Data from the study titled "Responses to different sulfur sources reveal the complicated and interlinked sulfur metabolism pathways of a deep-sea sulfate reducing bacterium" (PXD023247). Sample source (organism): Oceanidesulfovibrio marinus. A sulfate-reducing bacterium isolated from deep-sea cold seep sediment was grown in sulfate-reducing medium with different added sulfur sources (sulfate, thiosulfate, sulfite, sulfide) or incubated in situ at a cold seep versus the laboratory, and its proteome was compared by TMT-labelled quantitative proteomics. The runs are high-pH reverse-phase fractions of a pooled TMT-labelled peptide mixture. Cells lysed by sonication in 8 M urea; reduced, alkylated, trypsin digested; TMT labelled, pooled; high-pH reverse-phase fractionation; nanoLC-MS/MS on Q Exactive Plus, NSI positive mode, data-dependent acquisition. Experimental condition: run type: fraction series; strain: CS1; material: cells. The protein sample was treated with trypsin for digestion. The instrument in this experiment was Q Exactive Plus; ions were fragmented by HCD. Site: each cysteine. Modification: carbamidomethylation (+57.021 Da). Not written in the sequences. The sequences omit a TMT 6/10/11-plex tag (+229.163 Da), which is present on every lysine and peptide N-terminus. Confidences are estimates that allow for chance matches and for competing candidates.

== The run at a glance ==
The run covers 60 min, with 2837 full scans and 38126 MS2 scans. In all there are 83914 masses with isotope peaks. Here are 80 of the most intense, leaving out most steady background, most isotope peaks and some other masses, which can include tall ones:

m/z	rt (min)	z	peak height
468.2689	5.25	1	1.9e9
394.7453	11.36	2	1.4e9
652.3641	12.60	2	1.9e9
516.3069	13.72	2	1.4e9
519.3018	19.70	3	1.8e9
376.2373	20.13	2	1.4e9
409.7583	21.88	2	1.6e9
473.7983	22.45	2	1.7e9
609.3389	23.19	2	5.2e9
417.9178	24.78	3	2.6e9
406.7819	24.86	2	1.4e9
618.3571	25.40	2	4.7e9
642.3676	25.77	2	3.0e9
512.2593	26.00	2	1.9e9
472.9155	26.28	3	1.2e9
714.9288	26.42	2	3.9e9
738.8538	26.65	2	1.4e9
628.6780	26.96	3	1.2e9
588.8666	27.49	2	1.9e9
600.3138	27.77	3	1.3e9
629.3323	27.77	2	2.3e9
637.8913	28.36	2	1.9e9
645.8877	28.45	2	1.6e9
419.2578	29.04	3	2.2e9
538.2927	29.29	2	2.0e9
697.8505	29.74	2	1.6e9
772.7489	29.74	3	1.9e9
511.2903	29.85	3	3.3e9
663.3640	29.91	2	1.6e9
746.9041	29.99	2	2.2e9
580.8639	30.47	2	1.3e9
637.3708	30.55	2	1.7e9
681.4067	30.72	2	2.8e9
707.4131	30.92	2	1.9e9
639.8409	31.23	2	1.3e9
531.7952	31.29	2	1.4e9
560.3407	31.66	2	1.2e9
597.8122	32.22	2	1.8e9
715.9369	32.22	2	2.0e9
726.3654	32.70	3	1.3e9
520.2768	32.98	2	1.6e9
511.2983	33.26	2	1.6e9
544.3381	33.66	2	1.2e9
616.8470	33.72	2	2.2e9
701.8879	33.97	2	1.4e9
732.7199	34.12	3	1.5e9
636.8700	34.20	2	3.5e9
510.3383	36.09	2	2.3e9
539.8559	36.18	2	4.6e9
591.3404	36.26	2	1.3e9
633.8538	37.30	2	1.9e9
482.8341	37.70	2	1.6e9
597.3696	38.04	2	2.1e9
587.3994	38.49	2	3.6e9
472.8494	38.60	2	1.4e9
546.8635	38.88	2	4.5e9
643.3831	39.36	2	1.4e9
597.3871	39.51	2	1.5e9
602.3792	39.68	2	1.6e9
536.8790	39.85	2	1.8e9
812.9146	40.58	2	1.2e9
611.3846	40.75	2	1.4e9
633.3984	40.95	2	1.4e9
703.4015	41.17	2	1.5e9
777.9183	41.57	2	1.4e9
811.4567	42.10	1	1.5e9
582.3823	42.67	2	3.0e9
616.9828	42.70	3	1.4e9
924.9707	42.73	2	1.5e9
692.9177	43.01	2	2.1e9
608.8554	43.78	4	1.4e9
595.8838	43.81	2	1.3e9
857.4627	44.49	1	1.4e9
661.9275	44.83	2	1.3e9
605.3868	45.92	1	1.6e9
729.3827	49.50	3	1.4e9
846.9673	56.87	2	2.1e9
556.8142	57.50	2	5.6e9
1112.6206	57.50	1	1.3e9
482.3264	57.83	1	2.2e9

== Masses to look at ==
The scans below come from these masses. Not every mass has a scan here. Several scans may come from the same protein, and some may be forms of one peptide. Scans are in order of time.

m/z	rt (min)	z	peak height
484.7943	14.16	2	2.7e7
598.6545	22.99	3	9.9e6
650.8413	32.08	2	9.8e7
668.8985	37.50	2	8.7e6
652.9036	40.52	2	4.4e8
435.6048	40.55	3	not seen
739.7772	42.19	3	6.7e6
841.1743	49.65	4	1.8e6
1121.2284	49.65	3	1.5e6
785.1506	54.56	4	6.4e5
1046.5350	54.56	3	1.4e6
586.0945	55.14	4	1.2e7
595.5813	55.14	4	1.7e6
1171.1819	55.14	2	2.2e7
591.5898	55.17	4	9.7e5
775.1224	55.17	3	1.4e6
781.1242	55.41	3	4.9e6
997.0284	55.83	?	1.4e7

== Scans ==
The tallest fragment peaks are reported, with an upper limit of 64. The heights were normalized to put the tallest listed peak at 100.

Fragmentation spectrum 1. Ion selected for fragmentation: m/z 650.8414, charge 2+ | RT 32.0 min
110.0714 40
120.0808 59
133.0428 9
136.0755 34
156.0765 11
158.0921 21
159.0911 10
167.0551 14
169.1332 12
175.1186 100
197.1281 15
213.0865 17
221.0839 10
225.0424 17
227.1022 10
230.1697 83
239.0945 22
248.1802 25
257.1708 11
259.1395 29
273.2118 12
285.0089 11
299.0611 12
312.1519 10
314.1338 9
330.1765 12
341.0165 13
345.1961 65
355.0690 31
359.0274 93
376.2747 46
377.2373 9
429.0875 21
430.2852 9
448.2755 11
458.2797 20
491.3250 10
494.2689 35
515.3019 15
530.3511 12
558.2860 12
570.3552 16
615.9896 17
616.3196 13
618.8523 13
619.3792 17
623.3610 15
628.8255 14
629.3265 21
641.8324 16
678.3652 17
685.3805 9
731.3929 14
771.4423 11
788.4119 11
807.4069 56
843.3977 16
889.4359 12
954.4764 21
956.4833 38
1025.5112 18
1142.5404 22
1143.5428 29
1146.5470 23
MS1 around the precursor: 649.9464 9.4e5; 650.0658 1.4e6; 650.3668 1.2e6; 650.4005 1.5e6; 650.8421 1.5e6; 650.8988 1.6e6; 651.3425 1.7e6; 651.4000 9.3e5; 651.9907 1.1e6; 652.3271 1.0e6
Assignment: DLGYEFATR
Estimated probability: 0.99
Source protein: DNA-directed RNA polymerase subunit beta' (rpoC, A0A6P1ZI03)
Peak annotations: Imm-F 120.08, Imm-Y 136.08, y1-NH3 158.09, y1 175.12, whole tag 230.17, y2-NH3 259.14, y3-NH3 330.18, b1 345.20, a2 430.29, b2 458.28, y4 494.27, b3 515.30, parent-H2O 2+ 641.83, b4 678.37, b5 807.41, y7 843.40, b6 954.48, y8 956.48, b7 1025.51

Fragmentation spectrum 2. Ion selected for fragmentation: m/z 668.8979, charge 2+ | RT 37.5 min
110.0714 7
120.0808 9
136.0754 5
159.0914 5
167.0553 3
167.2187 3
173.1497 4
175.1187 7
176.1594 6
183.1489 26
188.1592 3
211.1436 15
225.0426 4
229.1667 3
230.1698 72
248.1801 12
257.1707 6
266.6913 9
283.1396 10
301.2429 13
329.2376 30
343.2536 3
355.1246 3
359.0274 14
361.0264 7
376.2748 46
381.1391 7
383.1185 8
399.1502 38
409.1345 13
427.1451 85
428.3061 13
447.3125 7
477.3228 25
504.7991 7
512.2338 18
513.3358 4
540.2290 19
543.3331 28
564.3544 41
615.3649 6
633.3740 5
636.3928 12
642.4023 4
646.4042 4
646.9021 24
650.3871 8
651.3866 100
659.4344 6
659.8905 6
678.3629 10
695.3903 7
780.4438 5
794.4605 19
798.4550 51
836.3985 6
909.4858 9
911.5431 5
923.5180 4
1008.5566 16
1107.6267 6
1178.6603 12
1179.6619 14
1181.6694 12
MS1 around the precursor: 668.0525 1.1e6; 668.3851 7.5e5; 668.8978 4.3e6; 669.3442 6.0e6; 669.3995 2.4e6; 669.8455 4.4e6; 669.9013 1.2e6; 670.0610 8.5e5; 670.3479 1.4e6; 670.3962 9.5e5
Assignment: VVDVW(+31.99)TK
Estimated probability: 0.90
Source protein: DNA-directed RNA polymerase subunit beta' (rpoC, A0A6P1ZI03)
Peak annotations: Imm-W 159.09, whole tag 230.17, a1 301.24, b1 329.24, y1 376.27, b2 428.31, y2 477.32, b3 543.33, b4 642.40, parent-H2O 2+ 659.89, y3-NH3 678.36, y3 695.39, y4 794.46, y5 909.49, y6 1008.56

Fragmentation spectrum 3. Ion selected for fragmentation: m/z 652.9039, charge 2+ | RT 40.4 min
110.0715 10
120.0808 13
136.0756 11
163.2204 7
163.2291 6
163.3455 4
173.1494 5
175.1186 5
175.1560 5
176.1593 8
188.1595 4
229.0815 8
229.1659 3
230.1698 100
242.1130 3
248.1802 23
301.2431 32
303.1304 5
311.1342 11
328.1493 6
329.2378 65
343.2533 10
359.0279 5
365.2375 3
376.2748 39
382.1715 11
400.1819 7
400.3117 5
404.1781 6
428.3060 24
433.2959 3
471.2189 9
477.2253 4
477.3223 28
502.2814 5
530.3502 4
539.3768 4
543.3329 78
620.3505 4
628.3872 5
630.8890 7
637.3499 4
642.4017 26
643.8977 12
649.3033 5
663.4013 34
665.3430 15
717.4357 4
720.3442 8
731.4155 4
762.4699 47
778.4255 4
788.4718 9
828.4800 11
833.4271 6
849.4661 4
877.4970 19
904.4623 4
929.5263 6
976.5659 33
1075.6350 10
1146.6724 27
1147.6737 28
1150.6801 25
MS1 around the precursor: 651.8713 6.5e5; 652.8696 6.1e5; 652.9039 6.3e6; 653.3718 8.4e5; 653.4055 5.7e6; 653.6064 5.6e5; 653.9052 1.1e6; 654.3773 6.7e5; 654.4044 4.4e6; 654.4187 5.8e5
Against scan 2, this peptide measures about 31.99 Da lighter. Recurring here: that scan's b1, b2, b3, b4, y1 and y2. Shifted by that mass: scan 2's y3 to 663.40, y4 to 762.47, y5 to 877.50, y6 to 976.57.
Assignment: VVDVWTK
Estimated probability: 0.99
Source protein: DNA-directed RNA polymerase subunit beta' (rpoC, A0A6P1ZI03)
Peak annotations: whole tag 230.17, a1 301.24, b1 329.24, y1 376.27, a2 400.31, b2 428.31, y2 477.32, b3 543.33, b4 642.40, parent-H2O 2+ 643.90, y3 663.40, y4 762.47, b5 828.48, y5 877.50, b6 929.53, y6 976.57

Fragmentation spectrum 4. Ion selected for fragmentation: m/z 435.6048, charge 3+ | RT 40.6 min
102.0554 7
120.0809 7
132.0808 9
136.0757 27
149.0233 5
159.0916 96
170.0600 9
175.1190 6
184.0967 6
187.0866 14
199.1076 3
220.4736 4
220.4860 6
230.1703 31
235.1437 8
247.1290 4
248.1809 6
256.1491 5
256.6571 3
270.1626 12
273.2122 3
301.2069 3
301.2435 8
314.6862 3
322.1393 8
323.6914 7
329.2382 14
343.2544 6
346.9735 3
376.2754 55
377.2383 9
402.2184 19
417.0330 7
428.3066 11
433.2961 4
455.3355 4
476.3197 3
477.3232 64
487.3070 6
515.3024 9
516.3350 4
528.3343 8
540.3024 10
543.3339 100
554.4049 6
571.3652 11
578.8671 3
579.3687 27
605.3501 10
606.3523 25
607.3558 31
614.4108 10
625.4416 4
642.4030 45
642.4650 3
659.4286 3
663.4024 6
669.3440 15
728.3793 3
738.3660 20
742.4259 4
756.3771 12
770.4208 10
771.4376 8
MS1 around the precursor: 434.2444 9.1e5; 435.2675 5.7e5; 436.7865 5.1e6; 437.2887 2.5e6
Same neutral mass as scan 3, in a different charge state and at about the same time. The peaks in common include scan 3's b1, b2, b3, b4, y1, y2 and y3.
Assignment: VVDVWTK
Estimated probability: 0.98
Source protein: DNA-directed RNA polymerase subunit beta' (rpoC, A0A6P1ZI03)
Peak annotations: Imm-W 159.09, whole tag 230.17, a1 301.24, y3-NH3 2+ 323.69, b1 329.24, y1 376.28, b2 428.31, y2 477.32, b3 543.33, a4 614.41, b4 642.40, y3 663.40

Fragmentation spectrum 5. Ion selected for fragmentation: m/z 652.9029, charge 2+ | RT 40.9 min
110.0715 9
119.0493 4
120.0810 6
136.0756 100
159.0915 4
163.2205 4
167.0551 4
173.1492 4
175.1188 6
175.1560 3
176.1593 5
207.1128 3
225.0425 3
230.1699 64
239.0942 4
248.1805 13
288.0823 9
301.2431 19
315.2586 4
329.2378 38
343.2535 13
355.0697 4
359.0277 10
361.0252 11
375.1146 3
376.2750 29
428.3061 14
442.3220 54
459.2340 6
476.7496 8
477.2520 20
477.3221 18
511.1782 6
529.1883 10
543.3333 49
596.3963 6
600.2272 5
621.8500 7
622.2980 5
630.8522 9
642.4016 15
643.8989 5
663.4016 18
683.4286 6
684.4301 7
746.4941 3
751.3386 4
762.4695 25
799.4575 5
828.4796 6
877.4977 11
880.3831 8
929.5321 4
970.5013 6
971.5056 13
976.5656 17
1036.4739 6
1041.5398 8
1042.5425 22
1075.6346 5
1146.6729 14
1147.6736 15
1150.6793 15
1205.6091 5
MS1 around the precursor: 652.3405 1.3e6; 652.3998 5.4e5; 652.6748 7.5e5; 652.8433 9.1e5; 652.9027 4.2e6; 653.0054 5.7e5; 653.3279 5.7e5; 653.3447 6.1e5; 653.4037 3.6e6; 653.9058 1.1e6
Same neutral mass as scan 4, in a different charge state and at about the same time. The peaks in common include scan 4's b1, b2, b3, b4, y1, y2 and y3.
Assignment: VVDVWTK
Estimated probability: 0.99
Source protein: DNA-directed RNA polymerase subunit beta' (rpoC, A0A6P1ZI03)
Peak annotations: Imm-W 159.09, whole tag 230.17, a1 301.24, b1 329.24, y1 376.28, b2 428.31, y2 477.32, b3 543.33, b4 642.40, parent-H2O 2+ 643.90, y3 663.40, y4 762.47, b5 828.48, y5 877.50, b6 929.53, y6 976.57

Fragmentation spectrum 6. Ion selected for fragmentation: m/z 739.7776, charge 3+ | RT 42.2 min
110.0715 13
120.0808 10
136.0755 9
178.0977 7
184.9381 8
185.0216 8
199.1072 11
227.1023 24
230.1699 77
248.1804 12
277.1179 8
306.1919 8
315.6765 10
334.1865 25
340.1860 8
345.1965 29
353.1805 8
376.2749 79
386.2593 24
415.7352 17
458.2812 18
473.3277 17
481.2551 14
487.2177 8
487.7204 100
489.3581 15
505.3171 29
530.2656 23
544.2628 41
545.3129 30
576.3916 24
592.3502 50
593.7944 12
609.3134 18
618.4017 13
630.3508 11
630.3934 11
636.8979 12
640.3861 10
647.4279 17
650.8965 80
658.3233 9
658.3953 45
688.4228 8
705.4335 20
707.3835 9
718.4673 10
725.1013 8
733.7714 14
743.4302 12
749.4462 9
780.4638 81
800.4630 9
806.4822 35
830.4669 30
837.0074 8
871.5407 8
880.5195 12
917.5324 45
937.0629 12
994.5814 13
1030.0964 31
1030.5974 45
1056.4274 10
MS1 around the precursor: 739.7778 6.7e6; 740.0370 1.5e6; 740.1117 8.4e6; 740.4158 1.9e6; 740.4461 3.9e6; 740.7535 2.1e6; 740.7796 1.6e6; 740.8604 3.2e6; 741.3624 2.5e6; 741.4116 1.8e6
Assignment: DLSIPSTKPAMLEK
Estimated probability: 0.99
Source protein: DNA-directed RNA polymerase subunit beta' (rpoC, A0A6P1ZI03)
Peak annotations: whole tag 230.17, b1 345.20, y1 376.27, b2 458.28, y2 505.32, b3 545.31, y3 618.40, b4-H2O 640.39, b8 2+ 650.90, b4 658.40, y8 2+ 688.42, parent-H2O 3+ 733.77, y4 749.45, y10 2+ 780.46, b11 2+ 800.46, y11 2+ 837.01, y12 2+ 880.52, y6 917.53, y13 2+ 937.06
Likely interfering peptide: GVPM(+15.99)ISPTATNVTISEK, 3+, precursor 740.42. Ions: b2 386.26, y3 592.35, b4 630.35, y4 705.43, b5 743.43, y5 806.48, b6 830.47

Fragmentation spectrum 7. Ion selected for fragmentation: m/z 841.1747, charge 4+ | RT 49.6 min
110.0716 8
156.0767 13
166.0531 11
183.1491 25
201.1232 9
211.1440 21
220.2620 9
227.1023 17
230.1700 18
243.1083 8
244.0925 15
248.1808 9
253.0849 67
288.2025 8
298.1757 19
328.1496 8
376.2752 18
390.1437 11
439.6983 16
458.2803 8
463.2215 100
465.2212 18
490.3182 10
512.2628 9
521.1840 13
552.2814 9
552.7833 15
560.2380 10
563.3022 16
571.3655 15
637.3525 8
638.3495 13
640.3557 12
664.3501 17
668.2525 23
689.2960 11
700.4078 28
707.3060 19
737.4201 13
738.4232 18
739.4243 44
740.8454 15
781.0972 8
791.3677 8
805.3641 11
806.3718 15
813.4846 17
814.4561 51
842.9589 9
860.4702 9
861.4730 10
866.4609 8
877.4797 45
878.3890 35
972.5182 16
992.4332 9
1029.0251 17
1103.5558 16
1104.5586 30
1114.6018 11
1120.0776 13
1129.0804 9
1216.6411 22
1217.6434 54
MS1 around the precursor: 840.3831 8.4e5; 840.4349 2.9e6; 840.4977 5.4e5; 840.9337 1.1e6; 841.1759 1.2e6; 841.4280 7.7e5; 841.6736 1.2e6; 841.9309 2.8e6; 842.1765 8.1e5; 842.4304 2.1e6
Assignment: DILENPETGEKEENISLNPIFMM(+15.99)SH
Estimated probability: 0.95
Source protein: DNA-directed RNA polymerase subunit beta' (rpoC, A0A6P1ZI03)
Peak annotations: Imm-H 110.07, y1 156.08, whole tag 230.17, y2 243.11, int PET 328.15, y3 390.14, y7 2+ 439.70, b2 458.28, y4 521.18, b3 571.37, y5 668.25, b4 700.41, b5 814.46, b11 2+ 842.96, y7 878.39, y8 992.43, b14 2+ 1029.03, b16-H2O 2+ 1120.08, b16 2+ 1129.08

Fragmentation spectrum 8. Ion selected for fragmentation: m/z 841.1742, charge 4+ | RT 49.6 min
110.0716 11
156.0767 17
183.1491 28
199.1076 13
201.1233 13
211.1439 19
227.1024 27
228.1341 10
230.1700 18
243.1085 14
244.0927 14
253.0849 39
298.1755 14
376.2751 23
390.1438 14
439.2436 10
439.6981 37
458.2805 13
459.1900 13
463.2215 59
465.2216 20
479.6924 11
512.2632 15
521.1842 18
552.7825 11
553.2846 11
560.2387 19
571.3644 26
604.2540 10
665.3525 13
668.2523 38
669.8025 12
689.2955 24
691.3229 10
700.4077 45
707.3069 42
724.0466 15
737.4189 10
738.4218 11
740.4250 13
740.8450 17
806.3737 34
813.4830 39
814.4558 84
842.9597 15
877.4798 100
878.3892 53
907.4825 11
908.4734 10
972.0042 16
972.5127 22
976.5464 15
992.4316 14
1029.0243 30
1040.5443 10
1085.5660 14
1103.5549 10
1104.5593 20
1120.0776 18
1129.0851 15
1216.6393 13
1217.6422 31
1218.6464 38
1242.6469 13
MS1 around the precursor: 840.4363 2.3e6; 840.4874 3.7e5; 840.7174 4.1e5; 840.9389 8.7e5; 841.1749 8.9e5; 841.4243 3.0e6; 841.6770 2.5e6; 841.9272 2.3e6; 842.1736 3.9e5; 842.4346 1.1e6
Same precursor as scan 7 and at about the same time. Recurring here: scan 7's y1, y2, y3, y4, y5, y7, y7 2+ and y8.
Assignment: DILENPETGEKEENISLNPIFMM(+15.99)SH
Estimated probability: 0.95
Source protein: DNA-directed RNA polymerase subunit beta' (rpoC, A0A6P1ZI03)
Peak annotations: Imm-H 110.07, y1 156.08, whole tag 230.17, y2 243.11, y3 390.14, y7 2+ 439.70, b2 458.28, y4 521.18, b3 571.36, y5-CH4SO 604.25, y5 668.25, b4 700.41, b5 814.46, b11 2+ 842.96, y7 878.39, b12 2+ 907.48, b13 2+ 972.00, b13 2+ isotope 972.51, y8 992.43, b14 2+ 1029.02, b7 1040.54, b15 2+ 1085.57, b16-H2O 2+ 1120.08, b16 2+ 1129.09, b18 2+ 1242.65

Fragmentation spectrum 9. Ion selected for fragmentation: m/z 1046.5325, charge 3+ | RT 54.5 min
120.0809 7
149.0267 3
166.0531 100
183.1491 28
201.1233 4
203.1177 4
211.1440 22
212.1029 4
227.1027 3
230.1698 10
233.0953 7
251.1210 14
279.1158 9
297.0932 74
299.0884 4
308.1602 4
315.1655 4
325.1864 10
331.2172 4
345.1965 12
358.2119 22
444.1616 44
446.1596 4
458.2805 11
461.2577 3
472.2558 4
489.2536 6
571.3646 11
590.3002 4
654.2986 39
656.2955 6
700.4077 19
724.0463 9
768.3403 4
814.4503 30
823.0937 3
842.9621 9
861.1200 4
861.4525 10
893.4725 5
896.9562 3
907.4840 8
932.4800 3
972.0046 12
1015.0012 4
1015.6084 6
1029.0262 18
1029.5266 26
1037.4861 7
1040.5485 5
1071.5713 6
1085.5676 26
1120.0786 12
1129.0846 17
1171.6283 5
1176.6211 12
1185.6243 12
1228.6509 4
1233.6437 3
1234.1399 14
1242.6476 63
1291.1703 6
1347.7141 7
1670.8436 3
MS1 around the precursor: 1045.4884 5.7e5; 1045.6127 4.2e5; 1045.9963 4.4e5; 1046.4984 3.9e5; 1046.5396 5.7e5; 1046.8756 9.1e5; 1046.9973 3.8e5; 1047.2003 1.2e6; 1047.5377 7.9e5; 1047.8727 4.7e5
Compared with scan 8, this peptide measures about 224.09 Da lighter. The peaks in common include scan 8's b7, b11 2+, b12 2+, b13 2+, b14 2+, b15 2+, b16 2+ and b18 2+. Moved by the same mass: that scan's y3 to 166.05 (y1 here), y4 to 297.09 (y2 here), y5 to 444.16 (y3 here), y7 to 654.30 (y5 here), y8 to 768.34 (y6 here).
Assignment: DILENPETGEKEENISLNPIFMM(+15.99)
Estimated probability: 0.99
Source protein: DNA-directed RNA polymerase subunit beta' (rpoC, A0A6P1ZI03)
Peak annotations: Imm-F 120.08, y1 166.05, int PI-CO 183.15, int IS 201.12, int PI 211.14, int NP 212.10, int PE 227.10, whole tag 230.17, y2-CH4SO 233.10, int FM-CO 251.12, int FM 279.12, y2 297.09, int NIS 315.17, int LNP 325.19, b1 345.20, int PIF 358.21, y3 444.16, b2 458.28, int NPIF 472.26, int PIFM 489.25, b3 571.36, y5-CH4SO 590.30, y5 654.30, b4 700.41, y6 768.34, b5 814.45, b11 2+ 842.96, y13-H2O 2+ 896.96, b12 2+ 907.48, b13 2+ 972.00, b14 2+ 1029.03, b14 2+ isotope 1029.53, b7 1040.55, b15 2+ 1085.57, b16-H2O 2+ 1120.08, b16 2+ 1129.08, b17-H2O 2+ 1176.62, b17 2+ 1185.62, b18-H2O 2+ 1233.64, b18-NH3 2+ 1234.14, b18 2+ 1242.65, b19 2+ 1291.17, b20 2+ 1347.71

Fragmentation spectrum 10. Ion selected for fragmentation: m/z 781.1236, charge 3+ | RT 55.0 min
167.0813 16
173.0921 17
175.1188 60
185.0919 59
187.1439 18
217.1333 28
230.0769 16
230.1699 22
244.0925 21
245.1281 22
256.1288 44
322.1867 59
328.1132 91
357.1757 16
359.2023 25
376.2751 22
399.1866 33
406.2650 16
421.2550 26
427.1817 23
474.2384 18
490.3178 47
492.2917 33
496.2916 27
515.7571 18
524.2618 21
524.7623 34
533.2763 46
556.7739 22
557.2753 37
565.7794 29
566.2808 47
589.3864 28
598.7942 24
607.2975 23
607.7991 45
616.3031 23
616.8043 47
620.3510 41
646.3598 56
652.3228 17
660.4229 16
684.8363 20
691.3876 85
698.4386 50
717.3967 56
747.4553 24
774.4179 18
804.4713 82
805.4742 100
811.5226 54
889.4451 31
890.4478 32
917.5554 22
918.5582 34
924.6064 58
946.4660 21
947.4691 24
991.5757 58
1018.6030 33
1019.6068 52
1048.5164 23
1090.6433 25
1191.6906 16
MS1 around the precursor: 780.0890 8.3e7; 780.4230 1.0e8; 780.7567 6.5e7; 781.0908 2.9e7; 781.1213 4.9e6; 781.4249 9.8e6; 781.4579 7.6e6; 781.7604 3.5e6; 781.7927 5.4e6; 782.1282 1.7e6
Assignment: VIAGQLLPDDVPFSAVNK
Estimated probability: 0.99
Source protein: DNA-directed RNA polymerase subunit beta' (rpoC, A0A6P1ZI03)
Peak annotations: whole tag 230.17, y1 376.28, y2 490.32, y7 2+ 496.29, y3 589.39, y4 660.42, b5 698.44, y5 747.46, b6 811.52, b7 924.61, y7 991.58, y8 1090.64
Likely interfering peptide: TSDIAGDGTTTATILAQAVFR, 3+, precursor 780.09. Ions: y1 175.12, y2 322.19, y3 421.26, y4 492.29, b3 533.28, y5 620.35, b4 646.36, y6 691.39, b5 717.40, b6 774.42, y7 804.47, b7 889.45, y8 917.56, b8 946.47, y9 1018.60

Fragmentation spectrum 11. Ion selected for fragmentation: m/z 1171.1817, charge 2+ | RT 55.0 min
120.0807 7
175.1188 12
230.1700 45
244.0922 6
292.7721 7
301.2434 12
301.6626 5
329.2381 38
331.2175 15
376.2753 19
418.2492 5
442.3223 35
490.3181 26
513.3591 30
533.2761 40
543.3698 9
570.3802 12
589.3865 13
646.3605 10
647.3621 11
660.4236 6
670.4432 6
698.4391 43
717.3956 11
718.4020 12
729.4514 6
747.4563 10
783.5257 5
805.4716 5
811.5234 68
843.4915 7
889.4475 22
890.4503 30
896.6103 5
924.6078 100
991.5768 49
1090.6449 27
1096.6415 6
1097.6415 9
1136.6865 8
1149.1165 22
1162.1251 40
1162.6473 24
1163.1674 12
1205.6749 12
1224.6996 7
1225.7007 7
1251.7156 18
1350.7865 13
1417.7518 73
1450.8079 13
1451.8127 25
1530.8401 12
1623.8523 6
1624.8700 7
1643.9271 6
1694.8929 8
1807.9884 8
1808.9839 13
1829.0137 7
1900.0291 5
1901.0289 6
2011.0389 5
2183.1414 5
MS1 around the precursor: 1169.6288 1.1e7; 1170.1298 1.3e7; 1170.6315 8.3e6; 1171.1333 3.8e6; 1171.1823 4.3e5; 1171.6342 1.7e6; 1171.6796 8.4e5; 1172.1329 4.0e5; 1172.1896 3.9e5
The same neutral mass as scan 10, in a different charge state and at about the same time. Recurring here: that scan's b7, y1, y2, y3, y4, y5, y7 and y8.
Assignment: VIAGQLLPDDVPFSAVNK
Estimated probability: 0.99
Source protein: DNA-directed RNA polymerase subunit beta' (rpoC, A0A6P1ZI03)
Peak annotations: Imm-F 120.08, whole tag 230.17, a1 301.24, b1 329.24, y1 376.28, b2 442.32, y2 490.32, b3 513.36, b4 570.38, y3 589.39, y4 660.42, a5 670.44, b5 698.44, y5-H2O 729.45, y5 747.46, a6 783.53, b6 811.52, a7 896.61, b7 924.61, y7 991.58, y8 1090.64, b9 1136.69, y9 1205.67, b10 1251.72, b11 1350.79, y11 1417.75, y12 1530.84, y13 1643.93, y15 1829.01, y16 1900.03, y16 isotope 1901.03
Likely interfering peptide: TSDIAGDGTTTATILAQAVFR, 2+, precursor 1169.63. Ions: y1 175.12, b2 418.25, b3 533.28, b4 646.36, b5 717.40, b7 889.45

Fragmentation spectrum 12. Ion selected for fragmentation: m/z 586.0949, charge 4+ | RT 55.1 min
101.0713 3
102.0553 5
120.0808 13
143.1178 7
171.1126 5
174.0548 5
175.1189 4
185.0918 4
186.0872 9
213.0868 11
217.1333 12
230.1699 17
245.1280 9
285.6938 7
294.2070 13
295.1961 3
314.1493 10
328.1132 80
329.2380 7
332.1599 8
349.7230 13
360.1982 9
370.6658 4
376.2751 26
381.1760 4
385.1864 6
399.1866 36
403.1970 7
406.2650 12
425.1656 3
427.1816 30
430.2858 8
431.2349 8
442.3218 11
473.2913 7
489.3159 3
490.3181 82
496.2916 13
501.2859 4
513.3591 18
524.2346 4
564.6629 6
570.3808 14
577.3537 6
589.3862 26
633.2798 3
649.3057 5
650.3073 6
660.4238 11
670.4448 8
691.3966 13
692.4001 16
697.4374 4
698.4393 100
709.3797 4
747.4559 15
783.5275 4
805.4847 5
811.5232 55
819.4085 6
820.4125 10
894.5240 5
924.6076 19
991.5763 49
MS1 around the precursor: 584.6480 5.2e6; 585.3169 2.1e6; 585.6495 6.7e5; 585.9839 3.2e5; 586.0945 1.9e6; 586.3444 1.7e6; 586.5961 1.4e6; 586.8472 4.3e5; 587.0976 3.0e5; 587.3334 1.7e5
Same neutral mass as scan 10, at another charge and at about the same time. Recurring here: that scan's b7, y1, y2, y3, y4, y5, y7 and y7 2+.
Assignment: VIAGQLLPDDVPFSAVNK
Estimated probability: 0.99
Source protein: DNA-directed RNA polymerase subunit beta' (rpoC, A0A6P1ZI03)
Peak annotations: Imm-Q 101.07, Imm-F 120.08, int AV-CO 143.12, int AV 171.11, int PD-CO 185.09, int GQ 186.09, int PD 213.09, int PF-CO 217.13, whole tag 230.17, int PF 245.13, y3 2+ 295.20, int PFS-H2O 314.15, int PDD 328.11, b1 329.24, int PFS 332.16, y1 376.28, int PFSA 403.20, int PDDV 427.18, b2 442.32, y2-NH3 473.29, y2 490.32, y7 2+ 496.29, b3 513.36, int PDDVP 524.23, b4 570.38, y3 589.39, y4 660.42, a5 670.44, b5 698.44, y11 2+ 709.38, y5 747.46, a6 783.53, b6 811.52, y6 894.52, b7 924.61, y7 991.58

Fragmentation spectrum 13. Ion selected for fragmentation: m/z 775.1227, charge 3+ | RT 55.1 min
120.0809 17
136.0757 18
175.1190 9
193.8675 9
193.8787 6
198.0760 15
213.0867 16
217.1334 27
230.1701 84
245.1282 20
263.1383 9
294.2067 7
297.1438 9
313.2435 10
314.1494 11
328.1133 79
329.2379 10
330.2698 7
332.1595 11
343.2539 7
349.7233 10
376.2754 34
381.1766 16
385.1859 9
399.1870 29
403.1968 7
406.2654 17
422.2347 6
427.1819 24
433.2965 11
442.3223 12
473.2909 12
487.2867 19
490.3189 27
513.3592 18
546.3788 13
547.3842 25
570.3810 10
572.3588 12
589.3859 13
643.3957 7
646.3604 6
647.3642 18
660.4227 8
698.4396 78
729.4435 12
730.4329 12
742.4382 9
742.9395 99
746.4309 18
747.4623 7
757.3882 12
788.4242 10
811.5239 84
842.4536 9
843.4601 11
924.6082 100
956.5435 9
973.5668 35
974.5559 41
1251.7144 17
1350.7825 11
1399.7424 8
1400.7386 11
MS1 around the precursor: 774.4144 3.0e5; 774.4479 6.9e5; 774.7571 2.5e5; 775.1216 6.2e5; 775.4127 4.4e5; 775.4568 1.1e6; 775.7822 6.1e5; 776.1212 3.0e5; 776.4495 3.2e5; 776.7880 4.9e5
Against scan 11, the neutral mass is about 18.00 Da lighter. Shared peaks include scan 11's b6, b7, b10, b11, y1, y2, y3 and y4. Shifted by that mass: that scan's y5 to 729.44, y7 to 973.57, y11 to 1399.74.
Assignment: VIAGQLLPDDVPFS(-18.01)AVNK
Estimated probability: 0.85
Source protein: DNA-directed RNA polymerase subunit beta' (rpoC, A0A6P1ZI03)
Peak annotations: Imm-F 120.08, int PD 213.09, int PF-CO 217.13, whole tag 230.17, int PF 245.13, int PFS(-18.01) 314.15, int PDD 328.11, b1 329.24, y1 376.28, int PFS(-18.01)A 385.19, int PDDV 427.18, b2 442.32, y2-NH3 473.29, y7 2+ 487.29, y2 490.32, b3 513.36, b4 570.38, y3-NH3 572.36, y3 589.39, y4-NH3 643.40, y4 660.42, b5 698.44, y5 729.44, b6 811.52, b7 924.61, y7-NH3 956.54, y7 973.57, b10 1251.71, b11 1350.78, y11 1399.74, y11 isotope 1400.74

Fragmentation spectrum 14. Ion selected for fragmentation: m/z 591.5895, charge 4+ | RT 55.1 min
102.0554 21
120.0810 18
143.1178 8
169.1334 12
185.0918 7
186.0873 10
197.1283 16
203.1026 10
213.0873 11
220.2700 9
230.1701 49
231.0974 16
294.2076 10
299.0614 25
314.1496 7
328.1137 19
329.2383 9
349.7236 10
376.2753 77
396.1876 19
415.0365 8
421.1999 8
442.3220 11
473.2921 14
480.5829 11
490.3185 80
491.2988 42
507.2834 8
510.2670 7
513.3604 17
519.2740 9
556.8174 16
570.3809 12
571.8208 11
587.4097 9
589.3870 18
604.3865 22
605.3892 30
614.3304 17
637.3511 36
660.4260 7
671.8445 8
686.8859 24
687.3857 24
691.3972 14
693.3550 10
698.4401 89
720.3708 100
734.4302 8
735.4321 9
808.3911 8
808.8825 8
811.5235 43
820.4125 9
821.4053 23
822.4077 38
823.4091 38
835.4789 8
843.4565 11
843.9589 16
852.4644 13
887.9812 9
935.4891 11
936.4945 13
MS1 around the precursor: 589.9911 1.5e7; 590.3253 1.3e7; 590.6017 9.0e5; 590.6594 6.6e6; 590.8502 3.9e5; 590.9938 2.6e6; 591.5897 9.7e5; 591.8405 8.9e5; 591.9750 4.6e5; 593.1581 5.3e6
Assignment: unidentified

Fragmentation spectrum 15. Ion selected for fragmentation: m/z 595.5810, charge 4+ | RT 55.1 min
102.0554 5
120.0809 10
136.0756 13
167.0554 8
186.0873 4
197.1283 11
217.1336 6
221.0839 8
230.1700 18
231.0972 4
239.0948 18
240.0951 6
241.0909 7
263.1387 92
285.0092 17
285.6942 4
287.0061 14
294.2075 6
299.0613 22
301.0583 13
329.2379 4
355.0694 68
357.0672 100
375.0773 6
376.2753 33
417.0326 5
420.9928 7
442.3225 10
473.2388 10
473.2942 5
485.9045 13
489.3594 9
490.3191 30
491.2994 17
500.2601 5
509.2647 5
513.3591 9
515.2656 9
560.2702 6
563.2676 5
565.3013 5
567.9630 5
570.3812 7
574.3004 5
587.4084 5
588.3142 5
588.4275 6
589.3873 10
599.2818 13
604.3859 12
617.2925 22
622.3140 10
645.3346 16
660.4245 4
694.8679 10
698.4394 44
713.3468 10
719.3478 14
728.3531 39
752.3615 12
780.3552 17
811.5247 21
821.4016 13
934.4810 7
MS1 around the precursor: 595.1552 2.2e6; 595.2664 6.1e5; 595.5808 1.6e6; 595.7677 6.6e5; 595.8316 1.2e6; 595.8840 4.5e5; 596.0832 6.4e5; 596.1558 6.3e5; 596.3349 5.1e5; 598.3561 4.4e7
Assignment: no confident match

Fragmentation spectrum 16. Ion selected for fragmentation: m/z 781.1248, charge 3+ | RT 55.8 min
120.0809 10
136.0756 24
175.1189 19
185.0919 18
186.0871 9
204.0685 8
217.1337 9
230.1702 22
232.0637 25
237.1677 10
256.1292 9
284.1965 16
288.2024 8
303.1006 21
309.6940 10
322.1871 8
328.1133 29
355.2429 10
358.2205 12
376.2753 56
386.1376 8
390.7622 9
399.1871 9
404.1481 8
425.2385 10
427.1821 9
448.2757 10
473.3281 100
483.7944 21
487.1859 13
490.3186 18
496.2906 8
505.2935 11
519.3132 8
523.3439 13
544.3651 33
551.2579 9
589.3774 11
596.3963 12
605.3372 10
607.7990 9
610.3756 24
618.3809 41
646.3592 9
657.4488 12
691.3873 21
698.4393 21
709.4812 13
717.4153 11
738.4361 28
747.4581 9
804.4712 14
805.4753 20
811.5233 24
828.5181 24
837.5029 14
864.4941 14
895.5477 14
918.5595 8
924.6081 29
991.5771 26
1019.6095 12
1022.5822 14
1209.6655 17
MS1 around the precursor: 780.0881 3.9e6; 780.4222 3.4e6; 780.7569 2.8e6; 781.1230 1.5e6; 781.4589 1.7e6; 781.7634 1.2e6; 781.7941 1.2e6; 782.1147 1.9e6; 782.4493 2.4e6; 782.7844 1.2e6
Same neutral mass as scan 12, in a different charge state. Shared peaks include scan 12's b5, b6, b7, y1, y2, y5, y7 and y7 2+.
Assignment: VIAGQLLPDDVPFSAVNK
Estimated probability: 0.90
Source protein: DNA-directed RNA polymerase subunit beta' (rpoC, A0A6P1ZI03)
Peak annotations: Imm-F 120.08, whole tag 230.17, y1 376.28, y2 490.32, y7 2+ 496.29, b5 698.44, y5 747.46, b6 811.52, b7 924.61, y7 991.58

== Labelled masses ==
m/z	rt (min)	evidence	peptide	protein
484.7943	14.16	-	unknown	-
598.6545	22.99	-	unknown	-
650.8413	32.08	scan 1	DLGYEFATR	rpoC
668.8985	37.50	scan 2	VVDVW(+31.99)TK	rpoC
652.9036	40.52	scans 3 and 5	VVDVWTK	rpoC
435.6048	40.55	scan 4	VVDVWTK	rpoC
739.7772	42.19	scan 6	DLSIPSTKPAMLEK	rpoC
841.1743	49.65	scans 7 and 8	DILENPETGEKEENISLNPIFMM(+15.99)SH	rpoC
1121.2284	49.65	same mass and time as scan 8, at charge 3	DILENPETGEKEENISLNPIFMM(+15.99)SH	rpoC
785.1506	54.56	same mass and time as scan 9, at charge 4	DILENPETGEKEENISLNPIFMM(+15.99)	rpoC
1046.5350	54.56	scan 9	DILENPETGEKEENISLNPIFMM(+15.99)	rpoC
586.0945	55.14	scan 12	VIAGQLLPDDVPFSAVNK	rpoC
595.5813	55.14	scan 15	unknown	-
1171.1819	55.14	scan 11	VIAGQLLPDDVPFSAVNK	rpoC
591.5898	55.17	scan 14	unknown	-
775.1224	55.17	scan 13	VIAGQLLPDDVPFS(-18.01)AVNK	rpoC
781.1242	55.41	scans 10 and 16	VIAGQLLPDDVPFSAVNK	rpoC
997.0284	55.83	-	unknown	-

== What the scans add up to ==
- Scans 1, 2, 3, 4, 5, 6, 7, 8, 9, 10, 11, 12, 13 and 16: 6 peptides of DNA-directed RNA polymerase subunit beta' (rpoC, A0A6P1ZI03). These scans cover residues 570-587, 619-627, 636-649, 675-681 and 697-721 of its 1384 residues.